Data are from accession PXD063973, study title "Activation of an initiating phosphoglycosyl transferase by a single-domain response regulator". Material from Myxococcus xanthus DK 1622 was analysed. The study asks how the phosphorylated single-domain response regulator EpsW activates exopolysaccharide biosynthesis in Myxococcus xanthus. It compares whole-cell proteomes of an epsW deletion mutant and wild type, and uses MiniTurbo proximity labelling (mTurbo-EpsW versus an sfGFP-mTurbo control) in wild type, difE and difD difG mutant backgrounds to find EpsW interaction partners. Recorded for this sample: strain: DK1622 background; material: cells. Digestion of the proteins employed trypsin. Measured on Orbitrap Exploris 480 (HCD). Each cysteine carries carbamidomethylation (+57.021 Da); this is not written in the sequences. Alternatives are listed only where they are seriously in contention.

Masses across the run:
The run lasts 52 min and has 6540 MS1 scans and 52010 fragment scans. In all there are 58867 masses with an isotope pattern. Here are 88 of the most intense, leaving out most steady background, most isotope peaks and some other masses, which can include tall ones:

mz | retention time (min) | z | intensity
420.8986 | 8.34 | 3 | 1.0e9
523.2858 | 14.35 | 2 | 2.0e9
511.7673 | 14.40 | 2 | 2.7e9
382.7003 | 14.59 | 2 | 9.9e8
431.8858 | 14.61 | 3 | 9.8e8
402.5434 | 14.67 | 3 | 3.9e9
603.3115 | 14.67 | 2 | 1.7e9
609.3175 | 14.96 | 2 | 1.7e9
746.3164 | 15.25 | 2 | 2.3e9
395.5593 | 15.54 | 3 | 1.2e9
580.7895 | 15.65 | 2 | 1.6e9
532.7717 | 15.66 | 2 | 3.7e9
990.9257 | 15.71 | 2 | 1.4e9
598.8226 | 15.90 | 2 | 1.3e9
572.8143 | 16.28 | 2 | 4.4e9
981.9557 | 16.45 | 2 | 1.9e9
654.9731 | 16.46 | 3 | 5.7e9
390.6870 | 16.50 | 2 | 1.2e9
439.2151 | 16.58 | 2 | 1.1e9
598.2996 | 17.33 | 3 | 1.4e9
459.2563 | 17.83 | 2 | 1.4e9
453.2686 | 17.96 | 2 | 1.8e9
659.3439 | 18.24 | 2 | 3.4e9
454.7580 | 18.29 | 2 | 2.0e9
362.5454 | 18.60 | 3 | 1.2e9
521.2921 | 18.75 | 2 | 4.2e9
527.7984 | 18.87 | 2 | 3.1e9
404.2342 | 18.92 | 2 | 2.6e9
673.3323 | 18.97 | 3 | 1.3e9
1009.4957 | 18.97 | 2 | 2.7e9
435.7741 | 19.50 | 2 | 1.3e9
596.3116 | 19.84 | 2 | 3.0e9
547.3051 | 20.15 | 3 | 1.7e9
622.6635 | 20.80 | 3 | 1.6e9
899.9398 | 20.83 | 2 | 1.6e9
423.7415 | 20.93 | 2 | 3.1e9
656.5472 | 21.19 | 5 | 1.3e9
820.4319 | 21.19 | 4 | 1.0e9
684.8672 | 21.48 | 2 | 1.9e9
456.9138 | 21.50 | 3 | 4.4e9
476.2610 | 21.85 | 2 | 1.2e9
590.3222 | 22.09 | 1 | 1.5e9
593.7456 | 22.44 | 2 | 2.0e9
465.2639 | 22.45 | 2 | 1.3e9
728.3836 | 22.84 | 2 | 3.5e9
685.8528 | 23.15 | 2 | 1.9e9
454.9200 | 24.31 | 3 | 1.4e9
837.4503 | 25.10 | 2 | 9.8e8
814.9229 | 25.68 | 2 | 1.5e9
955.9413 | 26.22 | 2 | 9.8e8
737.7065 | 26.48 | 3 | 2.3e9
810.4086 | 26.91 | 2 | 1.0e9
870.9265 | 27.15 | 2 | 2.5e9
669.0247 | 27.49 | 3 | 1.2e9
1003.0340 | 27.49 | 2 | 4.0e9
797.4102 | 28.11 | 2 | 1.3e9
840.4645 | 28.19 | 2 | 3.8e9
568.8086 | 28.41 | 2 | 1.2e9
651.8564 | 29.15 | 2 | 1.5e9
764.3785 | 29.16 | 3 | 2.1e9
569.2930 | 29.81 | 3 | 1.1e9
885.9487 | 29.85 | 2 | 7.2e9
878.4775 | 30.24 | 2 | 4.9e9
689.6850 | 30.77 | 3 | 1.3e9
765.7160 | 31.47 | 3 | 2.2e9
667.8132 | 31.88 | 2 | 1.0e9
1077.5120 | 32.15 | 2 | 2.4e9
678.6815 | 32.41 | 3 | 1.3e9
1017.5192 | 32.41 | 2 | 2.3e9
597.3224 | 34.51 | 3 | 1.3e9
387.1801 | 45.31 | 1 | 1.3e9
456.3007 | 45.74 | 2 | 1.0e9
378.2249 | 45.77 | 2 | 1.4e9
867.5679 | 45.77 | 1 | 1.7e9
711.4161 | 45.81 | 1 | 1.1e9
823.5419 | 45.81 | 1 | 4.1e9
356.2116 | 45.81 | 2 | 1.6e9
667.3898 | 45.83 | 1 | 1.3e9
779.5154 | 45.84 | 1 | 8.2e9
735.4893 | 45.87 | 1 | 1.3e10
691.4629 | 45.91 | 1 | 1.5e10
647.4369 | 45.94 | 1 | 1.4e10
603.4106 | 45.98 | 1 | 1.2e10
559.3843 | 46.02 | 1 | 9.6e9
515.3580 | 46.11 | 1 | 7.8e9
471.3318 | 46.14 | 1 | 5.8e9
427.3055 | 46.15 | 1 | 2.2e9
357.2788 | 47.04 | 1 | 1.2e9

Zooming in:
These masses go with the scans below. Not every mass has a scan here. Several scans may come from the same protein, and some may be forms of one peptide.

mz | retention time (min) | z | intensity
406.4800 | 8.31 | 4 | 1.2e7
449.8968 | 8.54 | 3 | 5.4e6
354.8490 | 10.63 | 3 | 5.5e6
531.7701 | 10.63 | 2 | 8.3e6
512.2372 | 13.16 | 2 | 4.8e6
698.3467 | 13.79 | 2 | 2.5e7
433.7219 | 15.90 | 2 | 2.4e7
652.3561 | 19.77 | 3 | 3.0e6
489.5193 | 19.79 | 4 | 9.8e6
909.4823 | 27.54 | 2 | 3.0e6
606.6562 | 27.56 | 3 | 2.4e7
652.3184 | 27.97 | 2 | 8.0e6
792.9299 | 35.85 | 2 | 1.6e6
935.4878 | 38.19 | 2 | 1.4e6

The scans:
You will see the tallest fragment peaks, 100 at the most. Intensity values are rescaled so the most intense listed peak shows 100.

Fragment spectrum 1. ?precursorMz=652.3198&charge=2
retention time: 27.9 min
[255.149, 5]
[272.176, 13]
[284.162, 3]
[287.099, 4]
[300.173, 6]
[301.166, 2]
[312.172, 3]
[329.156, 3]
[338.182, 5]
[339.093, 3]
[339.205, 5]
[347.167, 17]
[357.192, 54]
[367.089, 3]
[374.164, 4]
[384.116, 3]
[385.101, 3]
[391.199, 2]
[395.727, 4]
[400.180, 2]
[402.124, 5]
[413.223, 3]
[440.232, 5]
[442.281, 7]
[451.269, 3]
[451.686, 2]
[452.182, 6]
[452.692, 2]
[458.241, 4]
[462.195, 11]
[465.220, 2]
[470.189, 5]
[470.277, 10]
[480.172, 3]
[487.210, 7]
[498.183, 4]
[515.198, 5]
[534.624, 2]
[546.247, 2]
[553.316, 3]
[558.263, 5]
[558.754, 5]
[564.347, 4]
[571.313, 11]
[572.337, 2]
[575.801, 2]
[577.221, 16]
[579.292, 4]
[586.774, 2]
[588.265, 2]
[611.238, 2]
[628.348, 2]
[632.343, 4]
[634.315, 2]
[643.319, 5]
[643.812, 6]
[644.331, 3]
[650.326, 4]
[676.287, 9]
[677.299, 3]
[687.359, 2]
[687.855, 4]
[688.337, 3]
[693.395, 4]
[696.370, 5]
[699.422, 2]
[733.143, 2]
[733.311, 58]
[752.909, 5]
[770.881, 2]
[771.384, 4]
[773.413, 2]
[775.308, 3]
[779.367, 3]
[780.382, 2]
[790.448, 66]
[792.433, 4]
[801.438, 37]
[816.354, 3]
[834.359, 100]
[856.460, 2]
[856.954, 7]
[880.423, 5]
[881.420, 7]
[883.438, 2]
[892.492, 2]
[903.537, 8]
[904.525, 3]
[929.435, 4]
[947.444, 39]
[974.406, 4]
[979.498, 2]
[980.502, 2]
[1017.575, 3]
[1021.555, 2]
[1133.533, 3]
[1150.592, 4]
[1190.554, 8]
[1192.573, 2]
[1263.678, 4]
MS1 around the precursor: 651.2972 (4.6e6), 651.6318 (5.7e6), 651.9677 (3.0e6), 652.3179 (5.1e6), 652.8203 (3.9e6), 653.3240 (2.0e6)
Proposed peptide: LGWLTGVDDN(deam)GR
ID confidence: very likely
Peak assignments:
- y3, 347.167
- y4, 462.195
- y5, 577.221
- y6, 676.287
- y7, 733.311
- y8, 834.359
- y9, 947.444
- y10, 1133.533
- y11, 1190.554
- b3, 357.192
- b4, 470.277
- b6, 628.348
- y3-H2O, 329.156
- y8-H2O, 816.354
- y9-H2O, 929.435
- y9-H2O^2, 465.220
- y10-H2O^2, 558.263
- y10-NH3^2, 558.754
- y11-H2O^2, 586.774
- b5-H2O, 553.316
- a4, 442.281
- prec-H2O^2, 643.319
- prec-NH3^2, 643.812
- int WL-CO, 272.176
- int WL, 300.173
- int GWLT, 458.241

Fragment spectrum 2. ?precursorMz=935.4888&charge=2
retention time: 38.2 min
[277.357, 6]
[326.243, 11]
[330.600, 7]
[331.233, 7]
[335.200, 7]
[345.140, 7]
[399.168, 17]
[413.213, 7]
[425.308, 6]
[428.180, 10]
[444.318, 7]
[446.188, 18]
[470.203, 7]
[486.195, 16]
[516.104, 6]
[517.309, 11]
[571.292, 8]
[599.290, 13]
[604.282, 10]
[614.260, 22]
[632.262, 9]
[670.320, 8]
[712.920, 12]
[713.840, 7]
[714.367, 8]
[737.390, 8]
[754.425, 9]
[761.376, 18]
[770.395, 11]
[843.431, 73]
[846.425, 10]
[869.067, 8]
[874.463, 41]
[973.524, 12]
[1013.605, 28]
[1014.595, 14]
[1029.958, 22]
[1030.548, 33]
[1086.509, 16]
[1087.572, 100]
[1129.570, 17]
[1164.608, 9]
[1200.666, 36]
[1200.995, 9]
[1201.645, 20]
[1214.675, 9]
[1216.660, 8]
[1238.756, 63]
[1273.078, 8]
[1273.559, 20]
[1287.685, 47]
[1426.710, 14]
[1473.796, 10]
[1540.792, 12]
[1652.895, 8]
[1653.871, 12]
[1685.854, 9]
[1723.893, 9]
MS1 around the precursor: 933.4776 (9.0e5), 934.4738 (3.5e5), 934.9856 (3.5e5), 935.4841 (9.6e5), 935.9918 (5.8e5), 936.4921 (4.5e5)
Proposed peptide: ALPDWSLGGVLEDATVAR
ID confidence: near certain
Peak assignments:
- y5, 517.309
- y7, 761.376
- y8, 874.463
- y9, 973.524
- y10, 1030.548
- y11, 1087.572
- y12, 1200.666
- y13, 1287.685
- y14, 1473.796
- y14^2, 737.390
- y16, 1685.854
- y16^2, 843.431
- b6, 670.320
- int PDW, 399.168
- int PDWS, 486.195

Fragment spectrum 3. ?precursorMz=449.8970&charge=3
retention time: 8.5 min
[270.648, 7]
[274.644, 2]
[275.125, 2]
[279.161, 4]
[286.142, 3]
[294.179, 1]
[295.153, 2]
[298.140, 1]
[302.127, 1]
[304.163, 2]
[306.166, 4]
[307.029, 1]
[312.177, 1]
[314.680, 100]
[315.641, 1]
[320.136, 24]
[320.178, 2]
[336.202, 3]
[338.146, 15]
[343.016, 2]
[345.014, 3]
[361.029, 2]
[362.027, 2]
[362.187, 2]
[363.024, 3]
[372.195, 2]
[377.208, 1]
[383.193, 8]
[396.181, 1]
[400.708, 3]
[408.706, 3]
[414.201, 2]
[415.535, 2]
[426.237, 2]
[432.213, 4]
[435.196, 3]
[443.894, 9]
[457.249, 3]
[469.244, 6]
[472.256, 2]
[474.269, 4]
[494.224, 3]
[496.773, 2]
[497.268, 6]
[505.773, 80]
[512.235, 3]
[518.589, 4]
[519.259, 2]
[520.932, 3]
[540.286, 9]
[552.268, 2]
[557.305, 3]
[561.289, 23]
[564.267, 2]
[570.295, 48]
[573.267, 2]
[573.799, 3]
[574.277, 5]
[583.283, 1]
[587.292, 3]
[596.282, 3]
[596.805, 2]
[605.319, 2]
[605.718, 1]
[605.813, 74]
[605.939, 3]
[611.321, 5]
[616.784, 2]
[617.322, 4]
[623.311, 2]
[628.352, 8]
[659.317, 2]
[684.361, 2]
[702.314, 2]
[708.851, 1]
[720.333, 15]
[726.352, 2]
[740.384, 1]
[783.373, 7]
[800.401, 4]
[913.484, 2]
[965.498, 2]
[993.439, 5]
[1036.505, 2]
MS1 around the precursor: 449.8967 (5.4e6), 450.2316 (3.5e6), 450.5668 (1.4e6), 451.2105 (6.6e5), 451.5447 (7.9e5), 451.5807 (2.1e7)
Proposed peptide: HAEPLGDAPRER
ID confidence: near certain
Peak assignments:
- y2, 304.163
- y4^2, 279.161
- y5, 628.352
- y5^2, 314.680
- y6^2, 372.195
- y7, 800.401
- y7^2, 400.708
- y8, 913.484
- y8^2, 457.249
- y9^2, 505.773
- y10^2, 570.295
- y11^2, 605.813
- b3, 338.146
- b4, 435.196
- b5^2, 274.644
- b7, 720.333
- b8^2, 396.181
- b11^2, 587.292
- y4-NH3, 540.286
- y4-NH3^2, 270.648
- y5-NH3, 611.321
- y5-NH3^2, 306.166
- y6-NH3, 726.352
- y7-NH3, 783.373
- y9-H2O^2, 496.773
- y9-NH3^2, 497.268
- y10-H2O^2, 561.289
- y11-H2O^2, 596.805
- b3-H2O, 320.136
- b7-H2O, 702.314
- prec-H2O^3, 443.894
- int LGD, 286.142
- int AEP, 298.140
- int PLGD, 383.193

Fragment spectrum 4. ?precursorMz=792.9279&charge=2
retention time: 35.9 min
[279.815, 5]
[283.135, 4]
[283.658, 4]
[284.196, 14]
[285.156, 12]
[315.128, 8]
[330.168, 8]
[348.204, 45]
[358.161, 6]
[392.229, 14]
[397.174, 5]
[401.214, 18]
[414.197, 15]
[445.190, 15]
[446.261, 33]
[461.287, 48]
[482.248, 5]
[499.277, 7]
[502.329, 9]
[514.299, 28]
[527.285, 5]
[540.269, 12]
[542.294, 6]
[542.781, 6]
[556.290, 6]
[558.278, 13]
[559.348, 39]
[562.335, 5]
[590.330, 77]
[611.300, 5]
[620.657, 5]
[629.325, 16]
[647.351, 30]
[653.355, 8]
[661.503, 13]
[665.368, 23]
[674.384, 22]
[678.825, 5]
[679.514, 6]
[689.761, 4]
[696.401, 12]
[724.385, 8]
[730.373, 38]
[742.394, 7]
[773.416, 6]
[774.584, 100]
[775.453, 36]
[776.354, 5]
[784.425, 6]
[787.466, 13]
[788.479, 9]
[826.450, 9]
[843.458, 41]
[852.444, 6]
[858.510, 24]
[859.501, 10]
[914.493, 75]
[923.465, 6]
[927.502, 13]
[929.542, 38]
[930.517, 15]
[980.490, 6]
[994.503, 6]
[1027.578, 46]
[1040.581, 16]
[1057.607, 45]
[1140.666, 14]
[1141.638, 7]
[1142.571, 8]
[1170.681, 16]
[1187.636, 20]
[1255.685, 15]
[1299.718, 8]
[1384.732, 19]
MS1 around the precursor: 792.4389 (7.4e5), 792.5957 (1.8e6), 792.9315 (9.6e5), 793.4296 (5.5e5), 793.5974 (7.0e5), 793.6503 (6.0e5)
Proposed peptide: TVEDLLALTDLPER
ID confidence: near certain
Peak assignments:
- y3, 401.214
- y4, 514.299
- y5, 629.325
- y6, 730.373
- y7, 843.458
- y8, 914.493
- y9, 1027.578
- y10, 1140.666
- y11, 1255.685
- y12, 1384.732
- b3, 330.168
- b4, 445.190
- b5, 558.278
- b7, 742.394
- b5-H2O, 540.269
- b6-H2O, 653.355
- b7-H2O, 724.385
- int EDL, 358.161
Another precursor seems to contribute: VGQEIQAAIGDLLTR (2+, m/z 792.44): b3 285.156, b4 414.197, b5 527.285, y6 674.384, y7 787.466, y8 858.510, y9 929.542, y10 1057.607, y11 1170.681

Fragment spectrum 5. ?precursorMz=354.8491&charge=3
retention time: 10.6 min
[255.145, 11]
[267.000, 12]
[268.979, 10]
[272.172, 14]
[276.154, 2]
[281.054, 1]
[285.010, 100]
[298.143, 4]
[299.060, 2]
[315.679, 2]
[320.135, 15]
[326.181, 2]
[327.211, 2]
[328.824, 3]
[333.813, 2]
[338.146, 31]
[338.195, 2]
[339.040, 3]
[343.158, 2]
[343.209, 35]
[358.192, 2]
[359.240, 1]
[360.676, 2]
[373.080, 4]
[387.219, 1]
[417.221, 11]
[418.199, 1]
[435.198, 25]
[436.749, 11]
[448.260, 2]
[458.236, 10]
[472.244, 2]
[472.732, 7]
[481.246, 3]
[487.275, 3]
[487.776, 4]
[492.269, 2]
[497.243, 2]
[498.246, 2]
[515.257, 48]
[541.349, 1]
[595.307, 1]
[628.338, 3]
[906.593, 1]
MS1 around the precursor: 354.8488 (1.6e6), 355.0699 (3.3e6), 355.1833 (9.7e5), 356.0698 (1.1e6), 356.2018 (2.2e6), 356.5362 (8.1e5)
Compared with scan 3, this peptide measures about 285.14 Da lighter. Recurring here: scan 3's b3 and b4. Moved by the same mass: scan 3's y5 to 343.209 (y3 here), y7 to 515.257 (y5 here), y8 to 628.338 (y6 here).
Proposed peptide: HAEPLGDAPR
ID confidence: near certain
Peak assignments:
- y2, 272.172
- y3, 343.209
- y4, 458.236
- y5, 515.257
- y6, 628.338
- b3, 338.146
- b4, 435.198
- y2-NH3, 255.145
- y3-NH3, 326.181
- y5-H2O, 497.243
- b3-H2O, 320.135

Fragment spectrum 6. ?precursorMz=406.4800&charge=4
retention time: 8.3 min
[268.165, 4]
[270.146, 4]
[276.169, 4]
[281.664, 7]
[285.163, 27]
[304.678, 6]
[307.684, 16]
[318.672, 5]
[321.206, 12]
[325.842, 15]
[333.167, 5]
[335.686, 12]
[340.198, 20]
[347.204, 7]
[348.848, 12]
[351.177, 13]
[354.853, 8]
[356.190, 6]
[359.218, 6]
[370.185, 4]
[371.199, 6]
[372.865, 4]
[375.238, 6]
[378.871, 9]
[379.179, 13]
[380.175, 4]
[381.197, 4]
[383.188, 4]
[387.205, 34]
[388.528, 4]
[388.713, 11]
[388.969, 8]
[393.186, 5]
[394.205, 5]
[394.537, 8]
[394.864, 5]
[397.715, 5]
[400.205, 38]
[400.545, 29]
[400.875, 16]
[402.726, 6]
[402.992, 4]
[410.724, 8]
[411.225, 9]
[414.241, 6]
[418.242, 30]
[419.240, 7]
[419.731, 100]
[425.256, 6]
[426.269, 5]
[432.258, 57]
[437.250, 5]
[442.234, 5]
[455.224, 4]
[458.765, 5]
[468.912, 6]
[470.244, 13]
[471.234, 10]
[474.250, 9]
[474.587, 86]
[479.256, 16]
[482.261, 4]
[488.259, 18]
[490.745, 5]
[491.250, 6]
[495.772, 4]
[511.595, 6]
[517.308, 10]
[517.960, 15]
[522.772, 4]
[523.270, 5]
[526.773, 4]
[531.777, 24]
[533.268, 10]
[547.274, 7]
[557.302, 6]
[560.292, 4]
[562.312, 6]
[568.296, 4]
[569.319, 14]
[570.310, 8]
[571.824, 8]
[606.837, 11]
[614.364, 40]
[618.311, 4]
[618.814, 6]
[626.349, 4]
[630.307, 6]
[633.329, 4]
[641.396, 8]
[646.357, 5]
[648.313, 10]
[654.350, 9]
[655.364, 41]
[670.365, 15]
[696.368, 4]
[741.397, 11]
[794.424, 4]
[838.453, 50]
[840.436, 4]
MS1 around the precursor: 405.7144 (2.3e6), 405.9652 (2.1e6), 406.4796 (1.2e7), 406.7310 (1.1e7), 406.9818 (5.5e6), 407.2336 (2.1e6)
Proposed peptide: not identified

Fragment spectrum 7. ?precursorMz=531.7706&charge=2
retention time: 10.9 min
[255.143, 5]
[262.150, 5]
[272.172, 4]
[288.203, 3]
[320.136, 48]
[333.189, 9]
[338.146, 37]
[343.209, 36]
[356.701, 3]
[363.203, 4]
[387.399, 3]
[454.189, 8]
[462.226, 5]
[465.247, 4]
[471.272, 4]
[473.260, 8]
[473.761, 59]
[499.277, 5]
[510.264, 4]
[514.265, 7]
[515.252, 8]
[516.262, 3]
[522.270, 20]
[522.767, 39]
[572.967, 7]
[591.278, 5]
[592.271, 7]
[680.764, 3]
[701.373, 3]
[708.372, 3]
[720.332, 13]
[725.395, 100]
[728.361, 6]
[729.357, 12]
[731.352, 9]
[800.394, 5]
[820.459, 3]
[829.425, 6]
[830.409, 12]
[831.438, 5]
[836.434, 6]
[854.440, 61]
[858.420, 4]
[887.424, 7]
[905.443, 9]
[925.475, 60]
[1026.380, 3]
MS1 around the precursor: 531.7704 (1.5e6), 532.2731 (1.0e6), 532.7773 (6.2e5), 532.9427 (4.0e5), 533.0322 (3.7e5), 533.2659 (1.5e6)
Same neutral mass as scan 5, in a different charge state and at about the same time. Shared peaks include scan 5's b3, y2 and y3.
Proposed peptide: HAEPLGDAPR
ID confidence: near certain
Peak assignments:
- y2, 272.172
- y3, 343.209
- y7, 725.395
- y7^2, 363.203
- y8, 854.440
- y9, 925.475
- b3, 338.146
- b7, 720.332
- y2-NH3, 255.143
- y7-NH3, 708.372
- y8-H2O, 836.434
- b3-H2O, 320.136
- prec-H2O^2, 522.767

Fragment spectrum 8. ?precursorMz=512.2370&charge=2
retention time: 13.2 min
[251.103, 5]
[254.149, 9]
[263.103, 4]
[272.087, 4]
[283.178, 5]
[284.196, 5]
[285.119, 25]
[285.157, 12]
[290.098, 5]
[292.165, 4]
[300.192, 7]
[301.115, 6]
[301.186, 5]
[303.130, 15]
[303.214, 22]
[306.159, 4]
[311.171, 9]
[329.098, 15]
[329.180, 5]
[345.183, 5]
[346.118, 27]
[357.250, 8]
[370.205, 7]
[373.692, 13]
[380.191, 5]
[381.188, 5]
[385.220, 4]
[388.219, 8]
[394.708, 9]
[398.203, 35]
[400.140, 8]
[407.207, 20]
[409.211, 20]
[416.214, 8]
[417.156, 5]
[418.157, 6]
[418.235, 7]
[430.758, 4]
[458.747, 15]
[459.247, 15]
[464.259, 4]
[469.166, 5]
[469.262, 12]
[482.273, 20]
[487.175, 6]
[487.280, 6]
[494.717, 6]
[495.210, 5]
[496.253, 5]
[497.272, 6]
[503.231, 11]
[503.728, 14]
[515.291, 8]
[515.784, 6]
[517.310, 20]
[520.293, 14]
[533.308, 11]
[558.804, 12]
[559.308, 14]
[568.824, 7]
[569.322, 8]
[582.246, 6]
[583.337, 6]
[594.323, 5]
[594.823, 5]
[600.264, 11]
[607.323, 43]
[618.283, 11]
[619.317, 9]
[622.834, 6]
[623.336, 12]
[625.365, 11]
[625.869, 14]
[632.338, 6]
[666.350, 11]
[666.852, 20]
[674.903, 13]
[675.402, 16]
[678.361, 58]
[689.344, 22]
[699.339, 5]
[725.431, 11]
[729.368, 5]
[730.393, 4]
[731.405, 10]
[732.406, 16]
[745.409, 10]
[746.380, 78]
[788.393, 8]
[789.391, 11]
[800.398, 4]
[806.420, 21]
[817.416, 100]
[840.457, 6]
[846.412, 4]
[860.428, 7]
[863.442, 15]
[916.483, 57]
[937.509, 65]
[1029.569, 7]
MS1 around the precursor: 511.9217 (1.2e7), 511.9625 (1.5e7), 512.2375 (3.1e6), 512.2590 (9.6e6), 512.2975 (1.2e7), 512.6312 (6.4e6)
Proposed peptide: CGQASITMR
ID confidence: near certain
Peak assignments:
- y2, 306.159
- y3, 407.207
- y4, 520.293
- y5, 607.323
- y6, 678.361
- y7, 806.420
- y8, 863.442
- b3, 346.118
- b4, 417.156
- y7-NH3, 789.391
- y7-H2O^2, 394.708
- y8-NH3, 846.412
- prec-H2O^2, 503.231
- prec-NH3^2, 503.728
Another precursor seems to contribute: GQVLAKPGSITPHTK (3+, m/z 511.96): b3 285.157, y3 385.220, y4 482.273, y8 840.457, y9 937.509

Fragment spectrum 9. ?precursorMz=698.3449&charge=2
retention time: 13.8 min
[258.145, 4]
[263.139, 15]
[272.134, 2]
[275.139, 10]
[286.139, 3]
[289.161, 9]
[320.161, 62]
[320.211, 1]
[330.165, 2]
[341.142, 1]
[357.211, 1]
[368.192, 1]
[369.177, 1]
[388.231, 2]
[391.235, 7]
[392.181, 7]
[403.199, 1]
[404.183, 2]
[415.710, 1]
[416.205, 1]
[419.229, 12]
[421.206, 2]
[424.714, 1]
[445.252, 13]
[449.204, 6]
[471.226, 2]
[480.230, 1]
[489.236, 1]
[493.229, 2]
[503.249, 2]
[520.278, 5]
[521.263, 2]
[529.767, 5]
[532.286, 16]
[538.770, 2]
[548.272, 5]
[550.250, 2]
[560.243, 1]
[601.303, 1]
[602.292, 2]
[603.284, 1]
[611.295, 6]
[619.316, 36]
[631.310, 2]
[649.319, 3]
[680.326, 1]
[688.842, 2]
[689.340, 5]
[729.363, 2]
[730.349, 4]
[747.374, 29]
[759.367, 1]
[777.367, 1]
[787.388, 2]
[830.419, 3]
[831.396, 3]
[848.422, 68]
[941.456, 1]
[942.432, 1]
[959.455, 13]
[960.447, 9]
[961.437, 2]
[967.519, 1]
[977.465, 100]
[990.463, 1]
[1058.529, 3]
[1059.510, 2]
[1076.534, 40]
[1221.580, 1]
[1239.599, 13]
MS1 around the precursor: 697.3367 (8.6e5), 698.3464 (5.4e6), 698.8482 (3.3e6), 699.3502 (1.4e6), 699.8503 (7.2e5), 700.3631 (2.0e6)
Proposed peptide: GVYVETQSSGVNR
ID confidence: near certain
Peak assignments:
- y2, 289.161
- y3, 388.231
- y4, 445.252
- y5, 532.286
- y6, 619.316
- y7, 747.374
- y8, 848.422
- y8^2, 424.714
- y9, 977.465
- y9^2, 489.236
- y10, 1076.534
- y10^2, 538.770
- y11, 1239.599
- b3, 320.161
- b4, 419.229
- b5, 548.272
- b6, 649.319
- b12, 1221.580
- y2-NH3, 272.134
- y6-H2O, 601.303
- y6-NH3, 602.292
- y7-H2O, 729.363
- y7-NH3, 730.349
- y8-H2O, 830.419
- y8-NH3, 831.396
- y8-H2O^2, 415.710
- y8-NH3^2, 416.205
- y9-H2O, 959.455
- y9-NH3, 960.447
- y9-H2O^2, 480.230
- y10-H2O, 1058.529
- y10-NH3, 1059.510
- y10-H2O^2, 529.767
- y11-H2O^2, 611.295
- b6-H2O, 631.310
- b7-H2O, 759.367
- a4, 391.235
- a5, 520.278
- prec-H2O^2, 689.340
- int VY, 263.139
- int VET, 330.165
- int YVE, 392.181
- int YVET, 493.229

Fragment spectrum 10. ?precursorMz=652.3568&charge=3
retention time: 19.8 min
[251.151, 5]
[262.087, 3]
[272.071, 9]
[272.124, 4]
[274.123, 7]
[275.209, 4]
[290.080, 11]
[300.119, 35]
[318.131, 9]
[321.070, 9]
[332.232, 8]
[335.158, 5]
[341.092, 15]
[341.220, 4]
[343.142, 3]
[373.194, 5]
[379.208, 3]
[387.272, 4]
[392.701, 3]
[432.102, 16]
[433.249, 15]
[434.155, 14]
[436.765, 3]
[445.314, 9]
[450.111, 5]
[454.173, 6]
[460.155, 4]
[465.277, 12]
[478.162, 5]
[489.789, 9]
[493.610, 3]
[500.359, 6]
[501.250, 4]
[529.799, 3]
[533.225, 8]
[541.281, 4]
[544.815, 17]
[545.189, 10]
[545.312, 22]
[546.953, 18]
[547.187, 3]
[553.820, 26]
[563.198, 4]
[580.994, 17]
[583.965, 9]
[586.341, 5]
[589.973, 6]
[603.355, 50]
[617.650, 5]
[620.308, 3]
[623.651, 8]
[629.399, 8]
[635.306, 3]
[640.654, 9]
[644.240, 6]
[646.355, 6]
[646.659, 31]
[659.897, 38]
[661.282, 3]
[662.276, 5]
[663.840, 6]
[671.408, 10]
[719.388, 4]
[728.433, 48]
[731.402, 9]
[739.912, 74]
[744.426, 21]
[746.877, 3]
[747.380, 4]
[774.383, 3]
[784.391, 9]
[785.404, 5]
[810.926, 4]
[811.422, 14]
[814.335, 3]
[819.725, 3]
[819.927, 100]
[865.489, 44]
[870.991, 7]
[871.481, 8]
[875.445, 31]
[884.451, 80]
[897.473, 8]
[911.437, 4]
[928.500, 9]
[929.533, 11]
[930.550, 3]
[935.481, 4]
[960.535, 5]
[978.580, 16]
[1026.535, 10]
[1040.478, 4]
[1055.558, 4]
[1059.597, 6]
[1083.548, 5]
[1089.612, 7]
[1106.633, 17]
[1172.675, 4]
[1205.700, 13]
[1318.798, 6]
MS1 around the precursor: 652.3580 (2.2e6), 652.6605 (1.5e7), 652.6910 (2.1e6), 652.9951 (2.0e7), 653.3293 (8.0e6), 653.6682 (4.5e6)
Proposed peptide: VDGQRVEIEGKDEIVLR
ID confidence: very likely
Peak assignments:
- y3, 387.272
- y4, 500.359
- y5, 629.399
- y6, 744.426
- y7^2, 436.765
- y8, 929.533
- y8^2, 465.277
- y9^2, 529.799
- y10^2, 586.341
- y15^2, 870.991
- y15^3, 580.994
- y16^2, 928.500
- b3, 272.124
- b7, 784.391
- b7^2, 392.701
- b8, 897.473
- b9, 1026.535
- b10, 1083.548
- b12^2, 663.840
- a10, 1055.558
- prec-H2O^3, 646.355
Another precursor seems to contribute: STECCLVQIHGPELGKK (3+, m/z 652.66): y2 275.209, b3 318.131, y3 332.232, y4 445.314, b4 478.162, y6 671.408, y7 728.433, y8 865.489, y9 978.580, y10 1106.633, y11 1205.700

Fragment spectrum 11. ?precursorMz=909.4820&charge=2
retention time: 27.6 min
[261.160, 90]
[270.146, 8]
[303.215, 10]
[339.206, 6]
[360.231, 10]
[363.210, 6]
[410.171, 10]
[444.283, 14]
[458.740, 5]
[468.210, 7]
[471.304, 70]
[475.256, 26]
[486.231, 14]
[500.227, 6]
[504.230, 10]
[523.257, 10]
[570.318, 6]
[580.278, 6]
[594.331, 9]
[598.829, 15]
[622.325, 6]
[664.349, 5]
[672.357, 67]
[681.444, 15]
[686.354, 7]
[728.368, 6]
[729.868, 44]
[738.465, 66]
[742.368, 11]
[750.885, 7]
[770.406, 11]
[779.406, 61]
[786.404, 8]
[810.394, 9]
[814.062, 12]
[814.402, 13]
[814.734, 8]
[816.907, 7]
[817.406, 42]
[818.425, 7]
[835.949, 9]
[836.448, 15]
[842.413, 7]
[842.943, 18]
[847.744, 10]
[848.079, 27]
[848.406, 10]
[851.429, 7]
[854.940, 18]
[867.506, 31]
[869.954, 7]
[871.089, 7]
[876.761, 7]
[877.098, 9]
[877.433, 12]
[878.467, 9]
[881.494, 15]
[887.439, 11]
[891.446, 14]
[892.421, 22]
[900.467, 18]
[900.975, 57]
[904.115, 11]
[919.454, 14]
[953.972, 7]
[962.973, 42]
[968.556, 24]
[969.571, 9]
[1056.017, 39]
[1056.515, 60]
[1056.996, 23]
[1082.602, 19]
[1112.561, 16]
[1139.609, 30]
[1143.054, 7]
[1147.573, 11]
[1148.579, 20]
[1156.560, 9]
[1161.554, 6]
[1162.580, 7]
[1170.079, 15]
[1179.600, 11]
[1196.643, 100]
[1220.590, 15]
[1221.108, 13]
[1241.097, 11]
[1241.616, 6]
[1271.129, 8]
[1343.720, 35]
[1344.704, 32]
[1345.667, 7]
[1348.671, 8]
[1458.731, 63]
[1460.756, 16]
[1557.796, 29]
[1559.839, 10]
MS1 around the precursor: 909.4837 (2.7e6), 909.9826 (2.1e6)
Proposed peptide: FLVDFGGNTEGPLPAKR
ID confidence: near certain
Peak assignments:
- y2, 303.215
- y4, 471.304
- y6, 681.444
- y7, 738.465
- y8, 867.506
- y9, 968.556
- y10, 1082.602
- y11, 1139.609
- y11^2, 570.318
- y12, 1196.643
- y12^2, 598.829
- y13, 1343.720
- y13^2, 672.357
- y14, 1458.731
- y14^2, 729.868
- y15, 1557.796
- y15^2, 779.406
- y16^2, 835.949
- b2, 261.160
- b3, 360.231
- b4, 475.256
- b5, 622.325
- y12-NH3, 1179.600
- y15-H2O^2, 770.406
- a5, 594.331
- prec-H2O^2, 900.467
- prec-NH3^2, 900.975
- y16^2 iso1, 836.448

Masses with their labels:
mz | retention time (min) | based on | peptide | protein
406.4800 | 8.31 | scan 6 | no label | -
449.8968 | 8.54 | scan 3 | HAEPLGDAPRER | DUF6484 domain-containing protein (Q1DAK1)
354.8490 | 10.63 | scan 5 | HAEPLGDAPR | DUF6484 domain-containing protein (Q1DAK1)
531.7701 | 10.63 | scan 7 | HAEPLGDAPR | DUF6484 domain-containing protein (Q1DAK1)
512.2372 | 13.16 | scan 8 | CGQASITMR | DUF6484 domain-containing protein (Q1DAK1)
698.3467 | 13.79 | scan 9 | GVYVETQSSGVNR | DUF6484 domain-containing protein (Q1DAK1)
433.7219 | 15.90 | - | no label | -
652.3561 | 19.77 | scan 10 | VDGQRVEIEGKDEIVLR | DUF6484 domain-containing protein (Q1DAK1)
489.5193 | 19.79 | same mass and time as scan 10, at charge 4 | VDGQRVEIEGKDEIVLR | DUF6484 domain-containing protein (Q1DAK1)
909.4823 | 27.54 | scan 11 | FLVDFGGNTEGPLPAKR | DUF6484 domain-containing protein (Q1DAK1)
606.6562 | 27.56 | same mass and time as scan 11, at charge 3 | FLVDFGGNTEGPLPAKR | DUF6484 domain-containing protein (Q1DAK1)
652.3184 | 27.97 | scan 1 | LGWLTGVDDN(deam)GR | DUF6484 domain-containing protein (Q1DAK1)
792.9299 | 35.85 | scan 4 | TVEDLLALTDLPER | Response regulator (Q1D414)
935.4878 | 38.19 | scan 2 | ALPDWSLGGVLEDATVAR | Response regulator (Q1D414)

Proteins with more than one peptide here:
- Scans 1, 3, 5, 7, 8, 9, 10 and 11: 7 peptides of DUF6484 domain-containing protein (MXAN_2094, Q1DAK1). These scans cover residues 9-20, 26-54, 122-147 and 156-168 of its 177 residues.
- Scans 2 and 4: 2 peptides of Response regulator (MXAN_4438, Q1D414). These scans cover residues 207-224 and 412-425 of its 457 residues.